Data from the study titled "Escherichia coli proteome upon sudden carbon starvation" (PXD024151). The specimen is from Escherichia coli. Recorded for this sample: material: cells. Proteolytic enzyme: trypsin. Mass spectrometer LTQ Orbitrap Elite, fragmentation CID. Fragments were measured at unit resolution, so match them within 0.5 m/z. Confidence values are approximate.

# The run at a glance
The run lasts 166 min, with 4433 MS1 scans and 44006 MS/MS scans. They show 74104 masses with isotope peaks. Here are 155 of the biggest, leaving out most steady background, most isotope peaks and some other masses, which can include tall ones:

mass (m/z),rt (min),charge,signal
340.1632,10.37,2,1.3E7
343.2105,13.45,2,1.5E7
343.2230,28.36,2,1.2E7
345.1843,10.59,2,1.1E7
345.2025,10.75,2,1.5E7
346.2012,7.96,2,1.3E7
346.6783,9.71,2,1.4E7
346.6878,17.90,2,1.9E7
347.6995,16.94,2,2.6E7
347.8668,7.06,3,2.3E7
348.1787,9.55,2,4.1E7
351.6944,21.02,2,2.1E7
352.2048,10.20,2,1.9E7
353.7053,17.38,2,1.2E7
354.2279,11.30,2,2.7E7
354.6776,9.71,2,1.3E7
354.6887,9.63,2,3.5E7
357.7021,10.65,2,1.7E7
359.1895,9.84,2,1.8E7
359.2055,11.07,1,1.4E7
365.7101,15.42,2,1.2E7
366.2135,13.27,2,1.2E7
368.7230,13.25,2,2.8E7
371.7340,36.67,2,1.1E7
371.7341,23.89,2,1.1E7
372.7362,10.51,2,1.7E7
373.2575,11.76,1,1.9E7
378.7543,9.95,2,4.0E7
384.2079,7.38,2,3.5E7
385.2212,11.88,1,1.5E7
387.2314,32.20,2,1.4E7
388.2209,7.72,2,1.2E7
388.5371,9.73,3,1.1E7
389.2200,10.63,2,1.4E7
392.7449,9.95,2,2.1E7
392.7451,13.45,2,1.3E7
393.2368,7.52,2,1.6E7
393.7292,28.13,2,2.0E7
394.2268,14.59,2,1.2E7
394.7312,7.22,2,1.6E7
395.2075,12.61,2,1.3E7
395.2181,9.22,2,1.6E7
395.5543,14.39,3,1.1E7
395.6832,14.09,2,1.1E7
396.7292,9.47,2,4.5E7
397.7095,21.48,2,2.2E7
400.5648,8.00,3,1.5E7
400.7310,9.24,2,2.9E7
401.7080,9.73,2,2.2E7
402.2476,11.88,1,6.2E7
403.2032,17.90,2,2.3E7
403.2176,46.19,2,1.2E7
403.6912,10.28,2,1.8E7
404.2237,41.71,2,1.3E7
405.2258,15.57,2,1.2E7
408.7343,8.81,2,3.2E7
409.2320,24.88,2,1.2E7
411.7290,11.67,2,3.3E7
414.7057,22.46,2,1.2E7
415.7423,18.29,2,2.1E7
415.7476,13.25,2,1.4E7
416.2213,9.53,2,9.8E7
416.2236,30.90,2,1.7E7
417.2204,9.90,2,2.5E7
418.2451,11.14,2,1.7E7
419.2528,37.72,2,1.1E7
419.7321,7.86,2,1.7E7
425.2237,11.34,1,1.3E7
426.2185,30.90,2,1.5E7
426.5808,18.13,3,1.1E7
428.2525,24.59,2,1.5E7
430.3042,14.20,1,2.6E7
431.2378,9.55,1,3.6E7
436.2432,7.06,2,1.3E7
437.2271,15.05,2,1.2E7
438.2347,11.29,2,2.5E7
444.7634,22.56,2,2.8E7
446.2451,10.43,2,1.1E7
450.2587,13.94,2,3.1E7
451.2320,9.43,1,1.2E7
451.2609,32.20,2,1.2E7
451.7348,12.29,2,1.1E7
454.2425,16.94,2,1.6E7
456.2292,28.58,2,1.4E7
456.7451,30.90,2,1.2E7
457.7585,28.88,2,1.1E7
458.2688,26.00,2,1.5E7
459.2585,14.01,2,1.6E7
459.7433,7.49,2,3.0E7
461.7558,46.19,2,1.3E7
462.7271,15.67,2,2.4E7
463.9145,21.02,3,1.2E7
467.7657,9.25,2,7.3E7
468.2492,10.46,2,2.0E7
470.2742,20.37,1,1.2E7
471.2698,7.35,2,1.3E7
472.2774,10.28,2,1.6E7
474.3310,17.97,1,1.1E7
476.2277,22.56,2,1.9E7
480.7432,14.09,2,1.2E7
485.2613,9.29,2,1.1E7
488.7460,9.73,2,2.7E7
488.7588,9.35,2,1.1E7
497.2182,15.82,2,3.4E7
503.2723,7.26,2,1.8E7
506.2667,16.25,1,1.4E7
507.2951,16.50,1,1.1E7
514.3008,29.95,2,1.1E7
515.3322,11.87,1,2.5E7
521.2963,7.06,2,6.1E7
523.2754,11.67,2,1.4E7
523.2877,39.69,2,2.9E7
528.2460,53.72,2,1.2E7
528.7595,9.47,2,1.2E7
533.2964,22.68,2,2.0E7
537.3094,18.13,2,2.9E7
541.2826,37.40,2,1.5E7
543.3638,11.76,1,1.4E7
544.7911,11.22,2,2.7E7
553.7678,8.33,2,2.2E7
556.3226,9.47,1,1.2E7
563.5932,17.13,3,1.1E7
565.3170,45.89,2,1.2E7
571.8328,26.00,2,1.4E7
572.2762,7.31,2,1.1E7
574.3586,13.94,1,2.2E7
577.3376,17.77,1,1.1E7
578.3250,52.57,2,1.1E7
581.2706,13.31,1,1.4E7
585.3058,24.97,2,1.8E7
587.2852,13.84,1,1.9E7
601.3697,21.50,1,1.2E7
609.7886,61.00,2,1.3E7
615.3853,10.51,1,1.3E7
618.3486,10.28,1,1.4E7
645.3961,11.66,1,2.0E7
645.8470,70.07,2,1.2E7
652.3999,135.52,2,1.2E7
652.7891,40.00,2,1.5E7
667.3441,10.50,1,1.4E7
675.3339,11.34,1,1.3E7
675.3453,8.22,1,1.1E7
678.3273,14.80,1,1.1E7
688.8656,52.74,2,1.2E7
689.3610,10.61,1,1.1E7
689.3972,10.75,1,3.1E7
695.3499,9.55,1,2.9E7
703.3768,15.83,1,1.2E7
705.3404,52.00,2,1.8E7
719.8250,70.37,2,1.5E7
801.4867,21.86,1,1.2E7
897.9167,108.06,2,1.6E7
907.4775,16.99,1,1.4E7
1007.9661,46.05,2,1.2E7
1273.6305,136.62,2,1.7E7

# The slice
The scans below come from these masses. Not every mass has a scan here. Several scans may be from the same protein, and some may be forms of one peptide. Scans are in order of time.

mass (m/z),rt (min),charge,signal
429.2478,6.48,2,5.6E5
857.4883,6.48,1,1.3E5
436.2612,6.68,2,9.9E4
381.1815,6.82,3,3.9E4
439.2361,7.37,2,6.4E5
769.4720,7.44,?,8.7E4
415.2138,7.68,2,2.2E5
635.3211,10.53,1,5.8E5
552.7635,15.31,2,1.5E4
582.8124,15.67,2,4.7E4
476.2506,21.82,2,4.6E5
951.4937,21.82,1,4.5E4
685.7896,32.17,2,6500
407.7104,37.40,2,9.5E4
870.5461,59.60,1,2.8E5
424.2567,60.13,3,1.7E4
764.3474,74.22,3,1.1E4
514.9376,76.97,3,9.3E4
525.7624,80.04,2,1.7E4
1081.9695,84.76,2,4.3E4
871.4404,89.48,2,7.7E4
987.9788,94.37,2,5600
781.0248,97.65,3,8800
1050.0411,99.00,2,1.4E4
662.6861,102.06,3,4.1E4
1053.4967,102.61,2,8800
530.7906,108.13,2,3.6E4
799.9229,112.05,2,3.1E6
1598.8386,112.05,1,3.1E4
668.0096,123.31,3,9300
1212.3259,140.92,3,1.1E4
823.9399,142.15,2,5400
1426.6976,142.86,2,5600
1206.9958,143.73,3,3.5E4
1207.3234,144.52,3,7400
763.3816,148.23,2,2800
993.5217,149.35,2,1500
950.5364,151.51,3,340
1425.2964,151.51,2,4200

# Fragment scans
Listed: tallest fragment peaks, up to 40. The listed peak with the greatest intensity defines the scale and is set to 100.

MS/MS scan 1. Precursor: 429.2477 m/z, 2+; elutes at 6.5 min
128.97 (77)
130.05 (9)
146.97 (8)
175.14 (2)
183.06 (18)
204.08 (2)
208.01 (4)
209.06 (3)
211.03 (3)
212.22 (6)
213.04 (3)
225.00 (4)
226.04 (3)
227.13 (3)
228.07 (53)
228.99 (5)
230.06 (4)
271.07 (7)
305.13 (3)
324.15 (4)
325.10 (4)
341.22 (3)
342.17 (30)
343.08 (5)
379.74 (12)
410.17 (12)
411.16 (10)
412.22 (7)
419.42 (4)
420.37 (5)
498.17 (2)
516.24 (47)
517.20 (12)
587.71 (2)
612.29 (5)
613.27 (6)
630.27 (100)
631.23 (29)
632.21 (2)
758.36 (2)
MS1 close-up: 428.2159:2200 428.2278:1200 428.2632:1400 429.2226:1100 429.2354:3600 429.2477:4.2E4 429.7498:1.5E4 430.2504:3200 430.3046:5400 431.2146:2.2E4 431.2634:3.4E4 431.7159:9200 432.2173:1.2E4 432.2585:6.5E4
Putative peptide: VKNPNTGK 99%
From: Isocitrate dehydrogenase [NADP] (icd, P08200)
Fragment annotation:
y1-H2O: 128.97
y1: 146.97
y2: 204.08
b2-NH3: 211.03
b2: 228.07
y3: 305.13
b3-H2O: 324.15
b3-NH3: 325.10
b3: 342.17
y7++: 379.74
precursor-H2O++: 420.37
y5-H2O: 498.17
y5: 516.24
y5 isotope: 517.20
y6-H2O: 612.29
y6-NH3: 613.27
y6: 630.27
y6 isotope: 631.23
y7: 758.36

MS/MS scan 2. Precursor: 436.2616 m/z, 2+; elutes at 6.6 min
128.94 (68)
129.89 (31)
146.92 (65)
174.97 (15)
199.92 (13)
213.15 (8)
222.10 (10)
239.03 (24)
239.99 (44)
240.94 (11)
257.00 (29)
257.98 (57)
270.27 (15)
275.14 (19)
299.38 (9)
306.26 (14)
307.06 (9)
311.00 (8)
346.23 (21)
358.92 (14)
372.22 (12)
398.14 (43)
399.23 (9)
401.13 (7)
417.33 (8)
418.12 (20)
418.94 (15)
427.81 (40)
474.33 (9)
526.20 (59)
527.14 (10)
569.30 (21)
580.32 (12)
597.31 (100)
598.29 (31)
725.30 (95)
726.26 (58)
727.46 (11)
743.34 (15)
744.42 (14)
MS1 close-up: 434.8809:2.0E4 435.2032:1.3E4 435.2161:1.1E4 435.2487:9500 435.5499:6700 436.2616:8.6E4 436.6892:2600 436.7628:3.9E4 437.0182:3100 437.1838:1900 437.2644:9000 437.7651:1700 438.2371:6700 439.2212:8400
Putative peptide: RLQQAQK 80%; else LRQQAQK 20%
Another sequence also explains some of the peaks.
From: Ribosomal RNA large subunit methyltransferase I (rlmI, P75876), if the peptide is right
Fragment annotation for the first candidate:
a1 or y1-H2O: 128.94
y1: 146.92
y2-H2O: 257.00
b2: 270.27
y2: 275.14
y3: 346.23
b3: 398.14
b3 isotope: 399.23
y4: 474.33
b4: 526.20
b4 isotope: 527.14
a5: 569.30
b5-NH3: 580.32
b5: 597.31
b5 isotope: 598.29
b6: 725.30
b6 isotope: 726.26

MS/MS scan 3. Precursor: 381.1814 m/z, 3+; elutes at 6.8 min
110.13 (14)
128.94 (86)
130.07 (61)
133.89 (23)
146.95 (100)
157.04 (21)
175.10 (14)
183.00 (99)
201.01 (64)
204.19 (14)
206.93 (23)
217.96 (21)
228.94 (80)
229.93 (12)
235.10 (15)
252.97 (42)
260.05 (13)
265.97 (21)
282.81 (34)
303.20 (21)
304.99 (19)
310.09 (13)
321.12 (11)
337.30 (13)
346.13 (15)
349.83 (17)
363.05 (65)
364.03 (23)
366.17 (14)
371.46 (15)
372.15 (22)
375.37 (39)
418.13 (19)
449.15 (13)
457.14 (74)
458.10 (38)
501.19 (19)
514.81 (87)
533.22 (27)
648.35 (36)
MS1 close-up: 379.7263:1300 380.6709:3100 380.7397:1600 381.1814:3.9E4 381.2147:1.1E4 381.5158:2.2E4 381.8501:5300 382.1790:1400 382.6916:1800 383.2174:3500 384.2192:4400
Putative peptide: LDHKDDRQD 99%
From: UPF0716 protein FxsA (fxsA, P37147)
Fragment annotation:
imm H: 110.13
y1: 133.89
a2: 201.01
b2: 228.94
b6++: 363.05
b3: 366.17
precursor-H2O+++: 375.37
y3: 418.13
y7++: 457.14
y8++: 514.81
y4: 533.22
y5: 648.35

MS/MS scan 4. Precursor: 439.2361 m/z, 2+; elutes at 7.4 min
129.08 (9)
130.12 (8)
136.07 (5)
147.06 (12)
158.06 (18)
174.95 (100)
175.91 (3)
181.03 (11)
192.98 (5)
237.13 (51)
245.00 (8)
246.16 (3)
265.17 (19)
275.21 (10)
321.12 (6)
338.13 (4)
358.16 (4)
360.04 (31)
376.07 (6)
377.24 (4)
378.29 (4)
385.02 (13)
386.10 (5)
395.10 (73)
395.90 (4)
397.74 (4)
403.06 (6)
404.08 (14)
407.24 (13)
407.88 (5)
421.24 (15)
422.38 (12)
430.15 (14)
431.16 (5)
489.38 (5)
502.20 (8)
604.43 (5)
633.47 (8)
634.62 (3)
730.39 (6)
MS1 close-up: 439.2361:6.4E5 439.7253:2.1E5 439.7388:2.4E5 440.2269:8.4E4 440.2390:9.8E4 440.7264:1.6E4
Putative peptide: M[+15.9949]PMVQKK 90%
From: Chaperone protein DnaK (dnaK, P0A6Z0)
Fragment annotation:
y1-H2O: 129.08
y1: 147.06
b2: 245.00
y2: 275.21
b3-H2O: 358.16
b3: 376.07
precursor-H2O++: 430.15
y4: 502.20
y5: 633.47
y5 isotope: 634.62
y6: 730.39

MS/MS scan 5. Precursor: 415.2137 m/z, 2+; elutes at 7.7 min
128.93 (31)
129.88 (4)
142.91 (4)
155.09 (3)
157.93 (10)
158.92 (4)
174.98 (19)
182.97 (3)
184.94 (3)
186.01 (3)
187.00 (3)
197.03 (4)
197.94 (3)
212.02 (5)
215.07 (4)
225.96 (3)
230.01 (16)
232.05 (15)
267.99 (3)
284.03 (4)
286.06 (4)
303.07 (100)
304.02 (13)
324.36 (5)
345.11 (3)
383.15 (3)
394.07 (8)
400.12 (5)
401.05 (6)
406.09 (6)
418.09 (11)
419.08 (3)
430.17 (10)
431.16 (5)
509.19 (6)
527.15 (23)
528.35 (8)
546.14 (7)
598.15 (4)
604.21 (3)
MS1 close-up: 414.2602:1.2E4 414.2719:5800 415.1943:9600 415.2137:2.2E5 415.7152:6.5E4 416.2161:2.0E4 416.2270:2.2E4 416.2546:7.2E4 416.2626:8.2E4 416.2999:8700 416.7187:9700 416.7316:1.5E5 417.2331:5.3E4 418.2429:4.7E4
Putative peptide: [-17.0265]-QATKDAGR 99%
From: Chaperone protein DnaK (dnaK, P0A6Z0)
Fragment annotation:
y1-NH3: 157.93
y1: 174.98
b2: 182.97
y2-NH3: 215.07
y2: 232.05
b3: 284.03
y3-NH3: 286.06
y3: 303.07
b4-H2O: 394.07
y4-H2O: 400.12
y4-NH3: 401.05
y4: 418.09
y4 isotope: 419.08
b5-H2O: 509.19
b5: 527.15
y5: 546.14
b6: 598.15

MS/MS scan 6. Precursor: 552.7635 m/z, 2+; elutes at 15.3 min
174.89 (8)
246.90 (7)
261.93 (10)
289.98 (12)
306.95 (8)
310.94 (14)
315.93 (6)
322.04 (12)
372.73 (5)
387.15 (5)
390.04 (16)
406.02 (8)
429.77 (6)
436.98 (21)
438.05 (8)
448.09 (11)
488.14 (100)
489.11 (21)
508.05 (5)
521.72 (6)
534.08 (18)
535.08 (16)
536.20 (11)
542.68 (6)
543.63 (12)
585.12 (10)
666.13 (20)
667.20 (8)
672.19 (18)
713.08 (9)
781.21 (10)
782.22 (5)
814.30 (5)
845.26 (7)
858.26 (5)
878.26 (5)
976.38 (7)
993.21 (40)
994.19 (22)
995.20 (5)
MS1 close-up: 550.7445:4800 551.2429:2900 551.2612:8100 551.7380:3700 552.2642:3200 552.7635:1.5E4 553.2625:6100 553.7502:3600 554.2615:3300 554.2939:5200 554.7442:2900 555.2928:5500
Putative peptide: MDSVSHSVSR 90%
From: Transcriptional regulatory protein HprR (hprR, P76340)
Fragment annotation:
y1: 174.89
b2: 246.90
y2: 261.93
b3-H2O: 315.93
y8++: 429.77
y4: 448.09
precursor-H2O++: 543.63
y5: 585.12
y6: 672.19
y8: 858.26

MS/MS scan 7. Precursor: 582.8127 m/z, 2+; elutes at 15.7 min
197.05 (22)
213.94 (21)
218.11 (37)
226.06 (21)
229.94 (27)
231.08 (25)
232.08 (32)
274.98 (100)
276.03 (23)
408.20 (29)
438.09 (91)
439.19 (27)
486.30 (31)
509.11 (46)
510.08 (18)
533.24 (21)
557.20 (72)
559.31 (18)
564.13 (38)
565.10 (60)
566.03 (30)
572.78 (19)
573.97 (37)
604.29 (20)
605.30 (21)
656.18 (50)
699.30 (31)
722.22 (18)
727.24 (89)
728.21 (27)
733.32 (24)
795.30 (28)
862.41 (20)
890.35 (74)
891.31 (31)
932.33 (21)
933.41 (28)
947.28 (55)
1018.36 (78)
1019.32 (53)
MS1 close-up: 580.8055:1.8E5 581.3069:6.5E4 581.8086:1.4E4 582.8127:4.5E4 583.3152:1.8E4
Putative peptide: GRSQGVAAYGAK 98%
From: NADH-quinone oxidoreductase subunit C/D (nuoC, Q8XCW9)
Fragment annotation:
b2-NH3: 197.05
b2: 213.94
y2: 218.11
y3: 274.98
y4: 438.09
y4 isotope: 439.19
b5: 486.30
y5: 509.11
y5 isotope: 510.08
precursor-H2O++: 573.97
b7: 656.18
b8: 727.24
b8 isotope: 728.21
b9: 890.35
b9 isotope: 891.31
y10-H2O: 933.41
b10: 947.28
b11: 1018.36
b11 isotope: 1019.32

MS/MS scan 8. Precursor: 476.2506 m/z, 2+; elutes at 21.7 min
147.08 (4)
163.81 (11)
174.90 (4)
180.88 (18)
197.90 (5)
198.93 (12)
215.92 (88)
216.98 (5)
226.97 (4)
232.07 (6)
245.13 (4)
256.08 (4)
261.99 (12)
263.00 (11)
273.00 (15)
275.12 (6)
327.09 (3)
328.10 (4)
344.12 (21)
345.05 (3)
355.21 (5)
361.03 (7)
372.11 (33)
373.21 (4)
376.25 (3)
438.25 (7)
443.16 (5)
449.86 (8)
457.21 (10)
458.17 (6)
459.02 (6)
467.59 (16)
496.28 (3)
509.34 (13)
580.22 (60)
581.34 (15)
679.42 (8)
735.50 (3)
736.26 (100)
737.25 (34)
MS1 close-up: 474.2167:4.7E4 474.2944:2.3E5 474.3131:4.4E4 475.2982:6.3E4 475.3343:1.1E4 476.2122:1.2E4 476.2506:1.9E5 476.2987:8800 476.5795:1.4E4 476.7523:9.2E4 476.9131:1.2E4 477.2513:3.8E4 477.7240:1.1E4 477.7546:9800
Against scan 7, the neutral mass is about 213.12 Da lighter. Shared peaks include that scan's y3, y4 and y5. Moved by the same mass: that scan's b5 to 273.00 (b3 here), b7 to 443.16 (b5 here).
Putative peptide: SQGVAAYGAK 99%
From: NADH-quinone oxidoreductase subunit C/D (nuoC, Q8XCW9)
Fragment annotation:
y1: 147.08
b2-H2O: 197.90
b2-NH3: 198.93
b2: 215.92
a3: 245.13
b3-NH3: 256.08
b3: 273.00
y3: 275.12
a4: 344.12
b4-NH3: 355.21
b4: 372.11
b4 isotope: 373.21
y4: 438.25
b5: 443.16
b6-H2O: 496.28
y5: 509.34
y6: 580.22
y6 isotope: 581.34
y7: 679.42
y8: 736.26
y8 isotope: 737.25

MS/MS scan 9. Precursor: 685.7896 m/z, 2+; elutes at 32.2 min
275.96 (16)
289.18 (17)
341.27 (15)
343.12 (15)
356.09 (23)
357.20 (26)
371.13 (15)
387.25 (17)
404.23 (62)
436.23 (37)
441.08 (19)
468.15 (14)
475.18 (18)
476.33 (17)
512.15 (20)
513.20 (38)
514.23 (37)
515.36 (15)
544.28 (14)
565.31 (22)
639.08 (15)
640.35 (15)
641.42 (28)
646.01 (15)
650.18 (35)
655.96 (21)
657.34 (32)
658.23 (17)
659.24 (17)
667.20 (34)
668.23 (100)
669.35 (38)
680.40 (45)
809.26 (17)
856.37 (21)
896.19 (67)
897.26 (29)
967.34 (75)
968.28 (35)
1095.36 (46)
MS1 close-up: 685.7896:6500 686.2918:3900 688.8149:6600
Putative peptide: M[+15.9949]QQASEDEFNR 99%
From: 2-octaprenylphenol hydroxylase (ubiI, P25535)
Fragment annotation:
b2: 275.96
y2: 289.18
b3-NH3: 387.25
b3: 404.23
y3: 436.23
b4: 475.18
b5-H2O: 544.28
y4: 565.31
y5: 680.40
y6: 809.26
y7: 896.19
y7 isotope: 897.26
y8: 967.34
y8 isotope: 968.28
y9: 1095.36

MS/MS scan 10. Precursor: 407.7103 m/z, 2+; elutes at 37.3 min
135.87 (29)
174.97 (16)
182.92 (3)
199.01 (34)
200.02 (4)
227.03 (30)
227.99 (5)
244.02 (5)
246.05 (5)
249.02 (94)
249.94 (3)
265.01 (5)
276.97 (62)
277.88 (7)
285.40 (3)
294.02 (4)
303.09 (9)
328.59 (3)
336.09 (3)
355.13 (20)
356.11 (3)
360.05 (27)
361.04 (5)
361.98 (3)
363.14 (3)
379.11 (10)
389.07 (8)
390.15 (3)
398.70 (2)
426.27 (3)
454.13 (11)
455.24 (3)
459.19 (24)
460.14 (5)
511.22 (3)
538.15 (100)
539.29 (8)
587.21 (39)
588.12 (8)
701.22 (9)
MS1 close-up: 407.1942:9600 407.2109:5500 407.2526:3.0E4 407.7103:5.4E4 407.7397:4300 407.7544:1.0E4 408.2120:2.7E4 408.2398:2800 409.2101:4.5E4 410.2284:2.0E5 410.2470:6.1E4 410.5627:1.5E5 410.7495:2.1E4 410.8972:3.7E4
Putative peptide: unidentified

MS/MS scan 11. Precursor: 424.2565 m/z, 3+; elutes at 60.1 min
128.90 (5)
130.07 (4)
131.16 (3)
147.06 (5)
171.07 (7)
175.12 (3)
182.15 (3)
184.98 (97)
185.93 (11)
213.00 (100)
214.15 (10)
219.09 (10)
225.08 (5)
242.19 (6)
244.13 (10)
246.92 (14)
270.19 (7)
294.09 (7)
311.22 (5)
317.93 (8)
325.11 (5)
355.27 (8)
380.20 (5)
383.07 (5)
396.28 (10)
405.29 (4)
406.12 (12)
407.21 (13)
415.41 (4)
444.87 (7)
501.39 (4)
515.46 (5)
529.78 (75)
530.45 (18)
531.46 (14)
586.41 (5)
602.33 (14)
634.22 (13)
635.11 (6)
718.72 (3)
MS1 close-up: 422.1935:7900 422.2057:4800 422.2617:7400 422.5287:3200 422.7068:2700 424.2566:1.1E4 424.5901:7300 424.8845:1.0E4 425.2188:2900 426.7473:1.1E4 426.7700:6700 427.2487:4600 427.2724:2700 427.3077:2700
Putative peptide: VLGLSKDQALAR 90%
From: Arginine transport ATP-binding protein ArtP (artP, P0AAF8)
Fragment annotation:
y1: 175.12
a2: 184.98
b2: 213.00
a3: 242.19
b3: 270.19
a4: 355.27
y8++: 444.87
y9++: 501.39
y10++: 529.78
y11++: 586.41

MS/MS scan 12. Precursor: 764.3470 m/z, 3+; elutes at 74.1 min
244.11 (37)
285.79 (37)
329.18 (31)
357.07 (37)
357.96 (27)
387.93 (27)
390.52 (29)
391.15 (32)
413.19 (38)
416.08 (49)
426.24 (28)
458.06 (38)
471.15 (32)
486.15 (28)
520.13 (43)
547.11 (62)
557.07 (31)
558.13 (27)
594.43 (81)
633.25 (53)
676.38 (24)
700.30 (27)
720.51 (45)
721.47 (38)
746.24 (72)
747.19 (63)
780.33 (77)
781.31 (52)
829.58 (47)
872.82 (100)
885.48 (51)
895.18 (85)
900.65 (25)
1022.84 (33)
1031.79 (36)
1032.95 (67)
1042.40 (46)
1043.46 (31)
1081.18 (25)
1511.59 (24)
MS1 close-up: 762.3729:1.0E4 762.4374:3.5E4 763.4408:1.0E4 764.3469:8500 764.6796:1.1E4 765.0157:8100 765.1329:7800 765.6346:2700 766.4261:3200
Putative peptide: MPGGGFSAGTGGGNTFDGEYQRK 90%
From: UPF0716 protein FxsA (fxsA, P37147)
Fragment annotation:
y6++: 390.52
y3-H2O: 413.19
y12+++: 458.06
b6: 547.11
y4: 594.43
y6: 780.33
y16++: 829.58
y17++: 872.82
y7: 895.18
y21++: 1031.79
y8: 1042.40
y8 isotope: 1043.46
b17: 1511.59

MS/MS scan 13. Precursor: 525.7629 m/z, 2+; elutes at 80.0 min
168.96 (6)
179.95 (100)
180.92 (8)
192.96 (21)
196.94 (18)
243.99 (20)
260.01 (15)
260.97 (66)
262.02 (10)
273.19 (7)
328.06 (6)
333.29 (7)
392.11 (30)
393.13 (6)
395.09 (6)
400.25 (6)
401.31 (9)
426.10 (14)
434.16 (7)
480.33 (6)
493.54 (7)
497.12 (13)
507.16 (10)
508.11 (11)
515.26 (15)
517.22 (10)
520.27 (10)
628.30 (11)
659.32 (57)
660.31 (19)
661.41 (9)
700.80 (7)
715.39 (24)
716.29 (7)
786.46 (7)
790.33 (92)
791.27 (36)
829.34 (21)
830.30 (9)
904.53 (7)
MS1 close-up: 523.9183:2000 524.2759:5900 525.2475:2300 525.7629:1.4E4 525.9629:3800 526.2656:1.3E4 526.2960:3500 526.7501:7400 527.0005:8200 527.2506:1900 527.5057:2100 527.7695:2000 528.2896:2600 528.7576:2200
Putative peptide: IM[+15.9949]MPQTWK 99%
From: NADH-quinone oxidoreductase subunit C/D (nuoC, Q8XCW9)
Fragment annotation:
b2: 260.97
y2: 333.29
b3: 392.11
b3 isotope: 393.13
y3: 434.16
y5: 659.32
y5 isotope: 660.31
y6: 790.33
y6 isotope: 791.27
b7: 904.53

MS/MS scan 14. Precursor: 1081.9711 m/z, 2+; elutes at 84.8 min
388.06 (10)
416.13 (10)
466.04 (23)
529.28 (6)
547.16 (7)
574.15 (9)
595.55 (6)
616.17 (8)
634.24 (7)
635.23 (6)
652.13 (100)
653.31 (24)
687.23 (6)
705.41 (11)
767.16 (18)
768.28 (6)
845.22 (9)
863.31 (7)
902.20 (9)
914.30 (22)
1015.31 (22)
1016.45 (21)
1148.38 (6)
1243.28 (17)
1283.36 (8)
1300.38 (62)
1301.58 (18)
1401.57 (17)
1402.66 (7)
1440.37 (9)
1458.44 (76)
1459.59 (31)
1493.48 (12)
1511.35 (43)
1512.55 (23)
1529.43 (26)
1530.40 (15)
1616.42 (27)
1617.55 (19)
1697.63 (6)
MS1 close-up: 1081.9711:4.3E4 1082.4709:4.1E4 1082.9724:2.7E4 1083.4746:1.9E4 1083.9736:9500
Against scan 12, this peptide measures about 128.09 Da lighter. Recurring here: scan 12's b6 and b17. Shifted by that mass: scan 12's y4 to 466.04 (y3 here), y6 to 652.13 (y5 here), y7 to 767.16 (y6 here), y8 to 914.30 (y7 here).
Putative peptide: MPGGGFSAGTGGGNTFDGEYQR 99%
From: UPF0716 protein FxsA (fxsA, P37147)
Fragment annotation:
y3: 466.04
b6-H2O: 529.28
b6: 547.16
b7-H2O: 616.17
y5: 652.13
y5 isotope: 653.31
b8-H2O: 687.23
b8: 705.41
y6: 767.16
y6 isotope: 768.28
b10-H2O: 845.22
b10: 863.31
b11-H2O: 902.20
y7: 914.30
y8: 1015.31
b14: 1148.38
y11: 1243.28
y12-NH3: 1283.36
y12: 1300.38
y12 isotope: 1301.58
y13: 1401.57
y13 isotope: 1402.66
y14-H2O: 1440.37
y14: 1458.44
y14 isotope: 1459.59
b17-H2O: 1493.48
b17: 1511.35
b17 isotope: 1512.55
y15: 1529.43
y15 isotope: 1530.40
y16: 1616.42
y16 isotope: 1617.55
b19: 1697.63

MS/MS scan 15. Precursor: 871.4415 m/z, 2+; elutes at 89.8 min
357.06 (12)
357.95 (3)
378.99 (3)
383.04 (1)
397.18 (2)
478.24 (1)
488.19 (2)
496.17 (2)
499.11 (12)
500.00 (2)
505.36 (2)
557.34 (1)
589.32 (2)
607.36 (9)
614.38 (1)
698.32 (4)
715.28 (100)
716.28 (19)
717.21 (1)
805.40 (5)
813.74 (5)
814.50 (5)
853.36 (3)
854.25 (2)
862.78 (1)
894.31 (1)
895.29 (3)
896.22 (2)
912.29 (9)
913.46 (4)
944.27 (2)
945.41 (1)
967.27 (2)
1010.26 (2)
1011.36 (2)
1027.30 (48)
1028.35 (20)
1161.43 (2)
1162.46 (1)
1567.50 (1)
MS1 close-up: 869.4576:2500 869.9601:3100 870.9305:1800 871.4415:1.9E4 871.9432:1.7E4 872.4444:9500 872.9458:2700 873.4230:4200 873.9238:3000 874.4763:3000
Putative peptide: DQGIDLRNDPLAMQR 99%
From: Chaperone protein DnaK (dnaK, P0A6Z0)
Fragment annotation:
y10++: 607.36
y6-NH3: 698.32
y6: 715.28
y6 isotope: 716.28
y14++: 813.74
b8-H2O: 894.31
b8-NH3: 895.29
b8-NH3 isotope: 896.22
b8: 912.29
b8 isotope: 913.46
b9: 1027.30
b9 isotope: 1028.35

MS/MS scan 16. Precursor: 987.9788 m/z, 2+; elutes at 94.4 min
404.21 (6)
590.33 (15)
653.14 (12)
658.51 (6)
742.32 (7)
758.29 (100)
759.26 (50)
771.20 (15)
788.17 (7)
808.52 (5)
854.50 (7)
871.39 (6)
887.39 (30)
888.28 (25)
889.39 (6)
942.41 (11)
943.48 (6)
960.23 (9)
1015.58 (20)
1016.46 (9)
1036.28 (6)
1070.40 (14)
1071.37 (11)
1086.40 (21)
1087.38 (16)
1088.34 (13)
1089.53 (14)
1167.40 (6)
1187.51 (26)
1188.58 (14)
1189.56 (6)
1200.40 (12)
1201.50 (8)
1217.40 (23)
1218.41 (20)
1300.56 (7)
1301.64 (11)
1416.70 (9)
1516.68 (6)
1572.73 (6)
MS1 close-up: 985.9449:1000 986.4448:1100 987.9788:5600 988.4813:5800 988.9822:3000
Putative peptide: VNNMTDLTAQEPAWQTR 99%
From: NADH-quinone oxidoreductase subunit C/D (nuoC, Q8XCW9)
Fragment annotation:
y3: 404.21
y4: 590.33
y6: 758.29
y6 isotope: 759.26
b7-NH3: 771.20
b7: 788.17
b8-H2O: 871.39
y7: 887.39
b9-H2O: 942.41
b9-H2O isotope: 943.48
b9: 960.23
y8: 1015.58
y8 isotope: 1016.46
b10-H2O: 1070.40
y9: 1086.40
y9 isotope: 1087.38
y10: 1187.51
y10 isotope: 1188.58
b11-NH3: 1200.40
b11-NH3 isotope: 1201.50
b11: 1217.40
b11 isotope: 1218.41
y11: 1300.56
y13: 1516.68

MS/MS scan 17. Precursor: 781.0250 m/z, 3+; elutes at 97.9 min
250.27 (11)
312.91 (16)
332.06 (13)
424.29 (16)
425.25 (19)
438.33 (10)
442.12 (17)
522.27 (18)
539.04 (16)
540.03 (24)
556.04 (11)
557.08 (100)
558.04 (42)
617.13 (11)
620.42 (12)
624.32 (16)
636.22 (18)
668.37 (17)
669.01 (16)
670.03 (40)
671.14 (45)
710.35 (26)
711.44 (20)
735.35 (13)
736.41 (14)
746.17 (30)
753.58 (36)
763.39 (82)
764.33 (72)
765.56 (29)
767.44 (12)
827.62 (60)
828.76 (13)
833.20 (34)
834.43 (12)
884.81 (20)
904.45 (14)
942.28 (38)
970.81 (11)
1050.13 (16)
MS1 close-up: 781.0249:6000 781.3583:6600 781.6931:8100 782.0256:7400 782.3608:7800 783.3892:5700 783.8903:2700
Putative peptide: ENSEDIYAGIEWKADSADAEK 90%
From: Isocitrate dehydrogenase [NADP] (icd, P08200)
Fragment annotation:
b4-H2O: 442.12
y6: 620.42
y18+++: 671.14
y13++: 710.35
y7: 735.35
y14++: 746.17
y15++: 827.62
b8-H2O: 904.45

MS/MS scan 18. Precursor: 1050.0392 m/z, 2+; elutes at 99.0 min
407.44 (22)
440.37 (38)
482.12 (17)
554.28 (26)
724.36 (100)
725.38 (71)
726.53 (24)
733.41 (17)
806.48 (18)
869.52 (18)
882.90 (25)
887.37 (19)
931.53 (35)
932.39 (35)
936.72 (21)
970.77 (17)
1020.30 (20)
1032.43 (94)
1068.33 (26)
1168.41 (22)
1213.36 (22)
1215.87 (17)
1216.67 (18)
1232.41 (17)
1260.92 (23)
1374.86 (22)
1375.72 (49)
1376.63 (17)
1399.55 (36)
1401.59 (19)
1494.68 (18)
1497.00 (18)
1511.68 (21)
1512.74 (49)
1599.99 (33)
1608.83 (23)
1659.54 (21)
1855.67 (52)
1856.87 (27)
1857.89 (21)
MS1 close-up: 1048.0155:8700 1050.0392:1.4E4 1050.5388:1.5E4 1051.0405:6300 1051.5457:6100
Putative peptide: AADNKSLGQ[+0.9840]FNLDGINPAPR 60%; else AADNKSLGQFN[+0.9840]LDGINPAPR 20%; else other 20%
The fragments leave the site open.
From: Chaperone protein DnaK (dnaK, P0A6Z0), if the peptide is right
Fragment annotation for the first candidate:
y4: 440.37
b5-H2O: 482.12
y5: 554.28
y7: 724.36
b9-NH3: 869.52
y11: 1213.36
b13: 1375.72
b13 isotope: 1376.63
y13: 1399.55
y14-H2O: 1494.68
y14: 1512.74
y15: 1599.99
b16: 1659.54

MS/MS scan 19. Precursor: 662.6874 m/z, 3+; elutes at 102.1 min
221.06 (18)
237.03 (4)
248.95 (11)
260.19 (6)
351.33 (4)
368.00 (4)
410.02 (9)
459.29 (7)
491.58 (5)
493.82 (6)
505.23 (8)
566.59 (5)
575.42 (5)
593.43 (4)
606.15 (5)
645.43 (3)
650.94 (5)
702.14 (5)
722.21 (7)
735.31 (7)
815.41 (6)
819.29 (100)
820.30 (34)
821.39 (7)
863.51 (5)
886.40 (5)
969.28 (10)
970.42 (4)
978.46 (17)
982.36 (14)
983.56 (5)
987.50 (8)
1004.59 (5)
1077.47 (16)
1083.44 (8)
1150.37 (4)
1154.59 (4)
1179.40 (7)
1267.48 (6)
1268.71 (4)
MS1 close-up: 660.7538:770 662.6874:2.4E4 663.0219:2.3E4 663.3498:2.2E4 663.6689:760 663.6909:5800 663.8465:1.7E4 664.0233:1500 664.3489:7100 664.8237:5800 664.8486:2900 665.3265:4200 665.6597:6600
Putative peptide: QAADHPVIATYPEGLYLK 90%
From: Ribosomal RNA large subunit methyltransferase I (rlmI, P75876)
Fragment annotation:
y2: 260.19
b4-H2O: 368.00
y7++: 410.02
y8++: 491.58
b7-NH3: 702.14
y6: 722.21
y7: 819.29
y7 isotope: 820.30
y8: 982.36
y9: 1083.44
b11-NH3: 1150.37
y10: 1154.59
y11: 1267.48

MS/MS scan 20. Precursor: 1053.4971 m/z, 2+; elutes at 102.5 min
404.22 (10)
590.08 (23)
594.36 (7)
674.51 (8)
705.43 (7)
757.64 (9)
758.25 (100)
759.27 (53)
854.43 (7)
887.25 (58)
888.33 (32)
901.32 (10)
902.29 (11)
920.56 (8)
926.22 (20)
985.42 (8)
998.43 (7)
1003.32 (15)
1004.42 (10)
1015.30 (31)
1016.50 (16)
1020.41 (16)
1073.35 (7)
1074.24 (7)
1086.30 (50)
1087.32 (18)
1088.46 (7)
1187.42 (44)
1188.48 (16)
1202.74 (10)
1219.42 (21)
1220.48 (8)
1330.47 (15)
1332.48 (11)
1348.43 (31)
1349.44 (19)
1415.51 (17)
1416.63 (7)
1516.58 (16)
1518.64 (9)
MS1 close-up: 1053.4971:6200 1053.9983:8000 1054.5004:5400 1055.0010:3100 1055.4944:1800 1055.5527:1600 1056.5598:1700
Compared with scan 16, the neutral mass is about 131.04 Da heavier. Shared peaks include scan 16's y3, y6, y7, y8, y9, y10 and y13. Shifted by that mass: that scan's b11 to 1348.43 (b12 here).
Putative peptide: MVNNMTDLTAQEPAWQTR 99%
From: NADH-quinone oxidoreductase subunit C/D (nuoC, Q8XCW9)
Fragment annotation:
y3: 404.22
b5 or y4: 590.08
y10++: 594.36
y6: 758.25
y6 isotope: 759.27
y7: 887.25
y7 isotope: 888.33
b8-H2O: 901.32
b8-NH3: 902.29
y8-NH3: 998.43
b9-NH3: 1003.32
b9-NH3 isotope: 1004.42
y8: 1015.30
y8 isotope: 1016.50
b9: 1020.41
b10-H2O: 1073.35
b10-NH3: 1074.24
y9: 1086.30
y9 isotope: 1087.32
y10: 1187.42
y10 isotope: 1188.48
b11: 1219.42
b11 isotope: 1220.48
b12-H2O: 1330.47
b12: 1348.43
b12 isotope: 1349.44
y12: 1415.51
y12 isotope: 1416.63
y13: 1516.58

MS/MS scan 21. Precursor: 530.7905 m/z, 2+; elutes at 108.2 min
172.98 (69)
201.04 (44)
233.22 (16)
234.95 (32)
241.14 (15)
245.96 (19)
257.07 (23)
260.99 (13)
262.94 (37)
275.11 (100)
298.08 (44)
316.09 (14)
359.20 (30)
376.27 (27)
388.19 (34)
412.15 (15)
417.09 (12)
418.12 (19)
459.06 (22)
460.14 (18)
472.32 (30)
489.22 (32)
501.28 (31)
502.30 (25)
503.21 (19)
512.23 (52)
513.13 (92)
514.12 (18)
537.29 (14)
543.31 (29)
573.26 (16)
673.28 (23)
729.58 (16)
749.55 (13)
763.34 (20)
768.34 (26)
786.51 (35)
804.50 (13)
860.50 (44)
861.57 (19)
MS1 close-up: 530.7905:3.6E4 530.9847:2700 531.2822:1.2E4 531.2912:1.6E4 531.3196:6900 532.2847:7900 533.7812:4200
Putative peptide: no reliable match

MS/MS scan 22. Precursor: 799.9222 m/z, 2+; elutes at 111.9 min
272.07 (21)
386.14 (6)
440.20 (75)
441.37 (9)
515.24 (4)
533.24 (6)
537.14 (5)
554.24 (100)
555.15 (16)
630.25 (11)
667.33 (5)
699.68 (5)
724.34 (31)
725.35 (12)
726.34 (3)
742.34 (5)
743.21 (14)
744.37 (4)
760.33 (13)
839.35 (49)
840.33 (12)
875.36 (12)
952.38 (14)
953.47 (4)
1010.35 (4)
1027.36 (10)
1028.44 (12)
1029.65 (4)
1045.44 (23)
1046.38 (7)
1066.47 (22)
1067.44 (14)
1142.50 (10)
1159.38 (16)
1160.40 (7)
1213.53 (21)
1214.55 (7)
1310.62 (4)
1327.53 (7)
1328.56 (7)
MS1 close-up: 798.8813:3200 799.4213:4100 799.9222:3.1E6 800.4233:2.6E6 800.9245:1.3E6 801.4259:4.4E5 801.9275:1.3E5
Putative peptide: SLGQFNLDGINPAPR 99%
From: Chaperone protein DnaK (dnaK, P0A6Z0)
Fragment annotation:
y2: 272.07
b4: 386.14
y4: 440.20
y4 isotope: 441.37
b5-H2O: 515.24
b5: 533.24
y5-NH3: 537.14
y5: 554.24
y5 isotope: 555.15
b6-NH3: 630.25
y6: 667.33
y13++: 699.68
y7: 724.34
y7 isotope: 725.35
b7-H2O: 742.34
b7-NH3: 743.21
b7-NH3 isotope: 744.37
b7: 760.33
y8: 839.35
y8 isotope: 840.33
b8: 875.36
y9: 952.38
y9 isotope: 953.47
b10-H2O: 1027.36
b10-NH3: 1028.44
b10: 1045.44
b10 isotope: 1046.38
y10: 1066.47
y10 isotope: 1067.44
b11-NH3: 1142.50
b11: 1159.38
b11 isotope: 1160.40
y11: 1213.53
y11 isotope: 1214.55
b13-NH3: 1310.62
b13: 1327.53
b13 isotope: 1328.56

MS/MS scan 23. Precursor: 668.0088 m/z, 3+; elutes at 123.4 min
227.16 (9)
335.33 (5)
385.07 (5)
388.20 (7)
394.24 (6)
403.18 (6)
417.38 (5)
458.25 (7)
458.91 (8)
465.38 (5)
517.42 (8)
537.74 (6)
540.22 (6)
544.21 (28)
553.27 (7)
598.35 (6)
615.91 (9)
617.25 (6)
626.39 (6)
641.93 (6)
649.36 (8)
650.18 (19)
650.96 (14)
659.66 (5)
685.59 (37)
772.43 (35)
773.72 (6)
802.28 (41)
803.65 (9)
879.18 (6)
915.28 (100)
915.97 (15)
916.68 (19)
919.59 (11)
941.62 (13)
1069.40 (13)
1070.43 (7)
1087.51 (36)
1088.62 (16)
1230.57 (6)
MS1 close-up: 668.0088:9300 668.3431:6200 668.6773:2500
Putative peptide: RGEDASWLPAFSPAELQK 99%
From: Pyridoxine 4-dehydrogenase (pdxI, P25906)
Fragment annotation:
y3: 388.20
y4: 517.42
y10++: 544.21
b6-H2O: 598.35
b11++: 615.91
b12-H2O++: 650.18
b12++: 659.66
y6: 685.59
y7: 772.43
b7: 802.28
b8: 915.28
y8 or b17-H2O++: 919.59
y10: 1087.51
y10 isotope: 1088.62
b11: 1230.57

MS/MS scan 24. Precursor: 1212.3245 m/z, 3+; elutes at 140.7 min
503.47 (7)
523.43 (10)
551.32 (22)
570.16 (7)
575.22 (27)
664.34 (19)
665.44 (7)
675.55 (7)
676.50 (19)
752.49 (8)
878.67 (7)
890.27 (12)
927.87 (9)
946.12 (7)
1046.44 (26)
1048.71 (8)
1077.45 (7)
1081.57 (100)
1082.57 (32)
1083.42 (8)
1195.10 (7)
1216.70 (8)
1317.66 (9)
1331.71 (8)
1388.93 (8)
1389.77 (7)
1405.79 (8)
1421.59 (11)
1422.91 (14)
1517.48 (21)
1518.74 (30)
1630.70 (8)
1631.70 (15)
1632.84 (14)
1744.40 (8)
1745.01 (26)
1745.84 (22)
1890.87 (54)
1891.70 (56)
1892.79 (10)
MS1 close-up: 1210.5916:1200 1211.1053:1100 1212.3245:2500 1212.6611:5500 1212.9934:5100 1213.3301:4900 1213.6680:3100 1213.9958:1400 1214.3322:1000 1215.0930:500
Putative peptide: ITLQNGKLNVPENPIIPYIEGDGIGVDVTPAM[+15.9949]LK 90%
From: Isocitrate dehydrogenase [NADP] (icd, P08200)
Fragment annotation:
b5: 570.16
y5: 575.22
y6: 676.50
y8: 890.27
y18++: 946.12
y10: 1046.44
b10: 1081.57
b10 isotope: 1082.57
y12: 1216.70
y13: 1331.71
b13: 1421.59
y15: 1517.48
b14: 1518.74
y16: 1630.70
b15: 1631.70
b15 isotope: 1632.84
b33++ or b16: 1745.01
y18: 1890.87
y18 isotope: 1891.70

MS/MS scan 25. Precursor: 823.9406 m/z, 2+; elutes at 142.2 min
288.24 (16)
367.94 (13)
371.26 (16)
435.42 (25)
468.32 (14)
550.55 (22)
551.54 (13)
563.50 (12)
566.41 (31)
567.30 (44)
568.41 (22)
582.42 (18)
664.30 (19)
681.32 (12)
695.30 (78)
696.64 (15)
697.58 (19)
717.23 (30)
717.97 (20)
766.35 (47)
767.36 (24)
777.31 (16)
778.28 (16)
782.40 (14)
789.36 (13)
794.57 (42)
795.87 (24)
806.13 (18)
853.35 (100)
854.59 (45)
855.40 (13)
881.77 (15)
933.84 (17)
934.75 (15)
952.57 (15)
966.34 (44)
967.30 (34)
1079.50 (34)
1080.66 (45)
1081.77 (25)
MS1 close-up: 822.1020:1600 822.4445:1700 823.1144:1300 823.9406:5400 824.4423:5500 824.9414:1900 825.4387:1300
Putative peptide: VNPGSIILSAEMM[+15.9949]LR 75%; else VNPGSIILSAEM[+15.9949]MLR 25%
The fragments leave the site open.
From: Isocitrate dehydrogenase [NADP] (icd, P08200)
Fragment annotation for the first candidate:
y2: 288.24
y3: 435.42
y4: 566.41
b7-NH3: 664.30
b7: 681.32
y5: 695.30
y6: 766.35
y6 isotope: 767.36
b8: 794.57
y7: 853.35
b10: 952.57
y8: 966.34
y8 isotope: 967.30
y9: 1079.50

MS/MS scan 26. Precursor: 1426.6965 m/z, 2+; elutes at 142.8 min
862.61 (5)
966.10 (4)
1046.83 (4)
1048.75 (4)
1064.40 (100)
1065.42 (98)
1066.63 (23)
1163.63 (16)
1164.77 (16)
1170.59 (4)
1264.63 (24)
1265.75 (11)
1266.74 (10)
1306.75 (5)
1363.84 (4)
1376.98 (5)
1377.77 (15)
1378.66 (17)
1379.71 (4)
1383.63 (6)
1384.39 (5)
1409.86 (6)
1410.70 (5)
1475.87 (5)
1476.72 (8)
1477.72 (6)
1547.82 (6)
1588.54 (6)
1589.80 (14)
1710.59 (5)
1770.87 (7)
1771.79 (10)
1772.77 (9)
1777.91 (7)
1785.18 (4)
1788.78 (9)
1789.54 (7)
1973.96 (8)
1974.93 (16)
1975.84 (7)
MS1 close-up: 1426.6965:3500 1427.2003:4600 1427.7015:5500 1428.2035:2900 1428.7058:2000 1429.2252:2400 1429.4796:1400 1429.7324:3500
Putative peptide: TAEDYLGEPVTEAVITVPAYFN[-17.0265]DAQR 25%; else TAEDYLGEPVTEAVITVPAYFNDAQ[-17.0265]R 10%; else other 65%
The fragments leave the site open.
From: Chaperone protein DnaK (dnaK, P0A6Z0), if the peptide is right
Fragment annotation for the first candidate:
y9: 1064.40
y10: 1163.63
y11: 1264.63
y11 isotope: 1265.75
y12: 1377.77
y12 isotope: 1378.66
b14: 1475.87
y13: 1476.72
y13 isotope: 1477.72
y14: 1547.82
b17-H2O: 1770.87
y16: 1777.91
b17: 1788.78
y18: 1973.96

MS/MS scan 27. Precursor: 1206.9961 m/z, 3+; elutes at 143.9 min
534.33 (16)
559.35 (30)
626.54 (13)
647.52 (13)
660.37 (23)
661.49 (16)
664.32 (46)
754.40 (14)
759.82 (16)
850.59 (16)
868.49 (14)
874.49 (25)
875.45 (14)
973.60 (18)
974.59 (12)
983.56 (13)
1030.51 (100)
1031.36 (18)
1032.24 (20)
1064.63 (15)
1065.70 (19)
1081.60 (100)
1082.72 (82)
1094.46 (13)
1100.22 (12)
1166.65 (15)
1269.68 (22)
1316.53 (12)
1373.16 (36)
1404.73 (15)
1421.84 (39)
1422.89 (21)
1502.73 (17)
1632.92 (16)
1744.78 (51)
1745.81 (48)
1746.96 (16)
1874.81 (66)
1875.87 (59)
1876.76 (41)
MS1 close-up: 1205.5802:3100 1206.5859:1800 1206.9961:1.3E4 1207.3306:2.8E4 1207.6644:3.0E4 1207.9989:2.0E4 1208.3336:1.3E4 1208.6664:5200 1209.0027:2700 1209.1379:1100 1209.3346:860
Relative to scan 24, this peptide measures about 15.99 Da lighter. The peaks in common include scan 24's b10 and b13. Shifted by that mass: scan 24's y5 to 559.35, y6 to 660.37, y8 to 874.49, y10 to 1030.51, y18 to 1874.81.
Putative peptide: ITLQNGKLNVPENPIIPYIEGDGIGVDVTPAMLK 90%
From: Isocitrate dehydrogenase [NADP] (icd, P08200)
Fragment annotation:
y5: 559.35
y6: 660.37
b8-H2O: 850.59
b8: 868.49
y8: 874.49
y8 isotope: 875.45
y9: 973.60
y9 isotope: 974.59
y10: 1030.51
y10 isotope: 1031.36
b10-NH3: 1064.63
b10: 1081.60
b10 isotope: 1082.72
y24++: 1269.68
b26++: 1373.16
b13-NH3: 1404.73
b13: 1421.84
b13 isotope: 1422.89
b16 or y33-H2O++: 1744.78
y18: 1874.81
y18 isotope: 1875.87

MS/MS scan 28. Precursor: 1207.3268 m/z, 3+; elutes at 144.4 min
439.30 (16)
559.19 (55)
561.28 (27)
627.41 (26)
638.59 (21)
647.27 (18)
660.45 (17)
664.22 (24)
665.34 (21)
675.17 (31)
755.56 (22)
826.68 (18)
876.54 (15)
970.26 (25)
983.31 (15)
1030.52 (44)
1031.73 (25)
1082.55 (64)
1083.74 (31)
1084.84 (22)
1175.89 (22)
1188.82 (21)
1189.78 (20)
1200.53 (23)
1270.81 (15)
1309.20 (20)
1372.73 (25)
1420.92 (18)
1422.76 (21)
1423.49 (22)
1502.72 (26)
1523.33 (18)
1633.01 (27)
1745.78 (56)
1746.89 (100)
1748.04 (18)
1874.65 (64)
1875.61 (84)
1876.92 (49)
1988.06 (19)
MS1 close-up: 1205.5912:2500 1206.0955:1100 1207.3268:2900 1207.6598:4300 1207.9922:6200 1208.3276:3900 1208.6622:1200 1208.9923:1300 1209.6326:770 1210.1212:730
Compared with scan 27, this peptide measures about 0.99 Da heavier. Recurring here: that scan's y5, y6, y10 and y18.
Putative peptide: ITLQN[+0.9840]GKLNVPENPIIPYIEGDGIGVDVTPAMLK 55%; else ITLQNGKLN[+0.9840]VPENPIIPYIEGDGIGVDVTPAMLK 30%; else other 15%
The fragments leave the site open.
From: Isocitrate dehydrogenase [NADP] (icd, P08200)
Fragment annotation for the first candidate:
b4-NH3: 439.30
y5: 559.19
y6: 660.45
b9: 983.31
y10: 1030.52
b10: 1082.55
b10 isotope: 1083.74
y12: 1200.53
y14: 1372.73
b13: 1422.76
b14-NH3: 1502.72
b15: 1633.01
b16: 1745.78
y18: 1874.65
y18 isotope: 1875.61
y19: 1988.06

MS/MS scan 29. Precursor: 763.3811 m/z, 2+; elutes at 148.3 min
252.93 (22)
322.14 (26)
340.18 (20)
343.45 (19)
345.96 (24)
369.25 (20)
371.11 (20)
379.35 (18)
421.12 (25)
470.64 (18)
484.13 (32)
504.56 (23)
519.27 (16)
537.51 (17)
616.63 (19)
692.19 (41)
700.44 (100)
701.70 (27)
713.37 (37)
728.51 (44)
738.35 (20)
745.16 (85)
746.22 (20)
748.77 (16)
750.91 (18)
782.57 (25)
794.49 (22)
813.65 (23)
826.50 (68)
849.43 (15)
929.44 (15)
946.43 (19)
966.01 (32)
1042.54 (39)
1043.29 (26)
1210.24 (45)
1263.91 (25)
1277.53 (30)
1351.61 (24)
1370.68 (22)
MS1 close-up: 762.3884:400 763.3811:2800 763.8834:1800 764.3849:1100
Putative peptide: [-17.0265]-QAMGLNDLPEWLR 90%
From: 2-octaprenylphenol hydroxylase (ubiI, P25535)
Fragment annotation:
b4: 371.11
b5: 484.13
y5: 700.44
b7: 713.37
y6: 813.65
b8: 826.50
y8: 1042.54
b12: 1351.61

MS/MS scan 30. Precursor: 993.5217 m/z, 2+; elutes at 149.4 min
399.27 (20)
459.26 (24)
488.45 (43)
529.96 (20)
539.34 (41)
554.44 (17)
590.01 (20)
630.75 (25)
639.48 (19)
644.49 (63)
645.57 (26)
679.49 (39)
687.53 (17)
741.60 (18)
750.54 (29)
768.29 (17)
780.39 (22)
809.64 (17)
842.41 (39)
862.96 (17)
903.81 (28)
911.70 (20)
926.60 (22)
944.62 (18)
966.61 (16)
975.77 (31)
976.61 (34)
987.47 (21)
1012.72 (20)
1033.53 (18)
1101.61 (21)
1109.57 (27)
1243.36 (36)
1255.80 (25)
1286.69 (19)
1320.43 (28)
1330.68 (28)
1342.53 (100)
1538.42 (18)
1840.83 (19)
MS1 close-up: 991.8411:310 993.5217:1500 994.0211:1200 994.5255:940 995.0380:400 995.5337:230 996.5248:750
Putative peptide: [-17.0265]-QGMVASVDATATQVGVDILK 90%
From: Glutathione hydrolase proenzyme (ggt, P18956)
Fragment annotation:
b4: 399.27
y4: 488.45
b6-H2O: 539.34
b7-NH3: 639.48
y6: 644.49
y6 isotope: 645.57
b9: 842.41
b13: 1243.36
y13: 1330.68
b14: 1342.53

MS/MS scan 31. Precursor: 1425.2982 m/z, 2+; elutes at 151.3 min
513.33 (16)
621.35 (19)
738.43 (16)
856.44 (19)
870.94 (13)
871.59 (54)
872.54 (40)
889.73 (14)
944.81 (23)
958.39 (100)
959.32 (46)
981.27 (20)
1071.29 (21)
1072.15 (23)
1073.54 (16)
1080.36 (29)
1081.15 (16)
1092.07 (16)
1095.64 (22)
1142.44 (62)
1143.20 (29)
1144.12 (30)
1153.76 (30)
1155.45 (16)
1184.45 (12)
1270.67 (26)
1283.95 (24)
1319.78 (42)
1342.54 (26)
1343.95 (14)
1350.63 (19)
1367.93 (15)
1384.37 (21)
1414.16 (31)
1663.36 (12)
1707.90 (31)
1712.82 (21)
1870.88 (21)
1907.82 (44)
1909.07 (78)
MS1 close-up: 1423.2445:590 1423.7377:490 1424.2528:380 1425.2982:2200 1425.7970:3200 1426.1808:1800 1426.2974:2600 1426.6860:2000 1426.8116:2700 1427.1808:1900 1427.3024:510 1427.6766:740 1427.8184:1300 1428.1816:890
Putative peptide: VIAPYPLSTPVADIAAQALSPQGIVAMR 90%
From: Histidinol-phosphate aminotransferase (hisC, P06986)
Fragment annotation:
y17++: 856.44
y8: 871.59
y9: 958.39
y9 isotope: 959.32
y10: 1071.29
y11: 1142.44
y23++: 1153.76
y12: 1270.67
y25++: 1283.95
b17: 1707.90
y19: 1907.82

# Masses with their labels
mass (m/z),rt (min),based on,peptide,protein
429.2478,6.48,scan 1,VKNPNTGK,icd
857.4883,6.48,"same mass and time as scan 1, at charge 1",VKNPNTGK,icd
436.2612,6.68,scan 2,RLQQAQK (uncertain),"rlmI, if the peptide is right"
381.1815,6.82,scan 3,LDHKDDRQD,fxsA
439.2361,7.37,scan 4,M[+15.9949]PMVQKK,dnaK
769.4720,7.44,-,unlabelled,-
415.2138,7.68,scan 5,[-17.0265]-QATKDAGR,dnaK
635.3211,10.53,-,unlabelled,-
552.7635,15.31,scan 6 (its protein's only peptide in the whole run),MDSVSHSVSR,hprR (rests on one peptide)
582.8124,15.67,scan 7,GRSQGVAAYGAK,nuoC
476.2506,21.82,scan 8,SQGVAAYGAK,nuoC
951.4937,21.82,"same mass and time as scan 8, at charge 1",SQGVAAYGAK,nuoC
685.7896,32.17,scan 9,M[+15.9949]QQASEDEFNR,ubiI
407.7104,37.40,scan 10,unlabelled,-
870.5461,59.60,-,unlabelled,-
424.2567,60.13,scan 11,VLGLSKDQALAR,artP
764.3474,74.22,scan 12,MPGGGFSAGTGGGNTFDGEYQRK,fxsA
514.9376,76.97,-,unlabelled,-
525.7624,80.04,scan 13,IM[+15.9949]MPQTWK,nuoC
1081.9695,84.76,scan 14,MPGGGFSAGTGGGNTFDGEYQR,fxsA
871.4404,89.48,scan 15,DQGIDLRNDPLAMQR,dnaK
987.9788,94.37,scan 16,VNNMTDLTAQEPAWQTR,nuoC
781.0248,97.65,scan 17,ENSEDIYAGIEWKADSADAEK,icd
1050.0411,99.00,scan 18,AADNKSLGQ[+0.9840]FNLDGINPAPR (uncertain),"dnaK, if the peptide is right"
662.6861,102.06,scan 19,QAADHPVIATYPEGLYLK,rlmI
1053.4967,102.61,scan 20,MVNNMTDLTAQEPAWQTR,nuoC
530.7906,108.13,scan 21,unlabelled,-
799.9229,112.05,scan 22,SLGQFNLDGINPAPR,dnaK
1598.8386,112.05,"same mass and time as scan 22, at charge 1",SLGQFNLDGINPAPR,dnaK
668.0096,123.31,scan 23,RGEDASWLPAFSPAELQK,pdxI
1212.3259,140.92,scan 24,ITLQNGKLNVPENPIIPYIEGDGIGVDVTPAM[+15.9949]LK,icd
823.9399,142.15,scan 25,VNPGSIILSAEMM[+15.9949]LR (site uncertain),icd
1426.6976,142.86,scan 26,TAEDYLGEPVTEAVITVPAYFN[-17.0265]DAQR (only a guess),"dnaK, if the peptide is right"
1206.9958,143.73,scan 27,ITLQNGKLNVPENPIIPYIEGDGIGVDVTPAMLK,icd
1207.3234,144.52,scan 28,ITLQN[+0.9840]GKLNVPENPIIPYIEGDGIGVDVTPAMLK (site uncertain),icd
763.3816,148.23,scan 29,[-17.0265]-QAMGLNDLPEWLR,ubiI
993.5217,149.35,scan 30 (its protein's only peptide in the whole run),[-17.0265]-QGMVASVDATATQVGVDILK,ggt (rests on one peptide)
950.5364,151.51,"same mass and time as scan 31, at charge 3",VIAPYPLSTPVADIAAQALSPQGIVAMR,hisC
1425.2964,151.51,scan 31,VIAPYPLSTPVADIAAQALSPQGIVAMR,hisC

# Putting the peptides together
- Scans 1, 17, 24, 25, 27 and 28: 4 peptides of Isocitrate dehydrogenase [NADP] (icd, P08200). These scans cover residues 14-47, 154-174, 266-273 and 351-365 of its 416 residues.
- Scans 3, 12 and 14: 3 peptides of UPF0716 protein FxsA (fxsA, P37147). These scans cover residues 121-143 and 150-158 of its 158 residues.
- Scans 4, 5, 15 and 22: 4 peptides of Chaperone protein DnaK (dnaK, P0A6Z0). These scans cover residues 152-159, 247-261, 346-352 and 453-467 of its 638 residues. Scans 18 and 26 may belong here too.
- Scans 7, 8, 13, 16 and 20: 5 peptides of NADH-quinone oxidoreductase subunit C/D (nuoC, Q8XCW9). These scans cover residues 1-18, 158-165 and 406-417 of its 600 residues.
- Scans 9 and 29: 2 peptides of 2-octaprenylphenol hydroxylase (ubiI, P25535). These scans cover residues 237-247 and 388-400 of its 400 residues.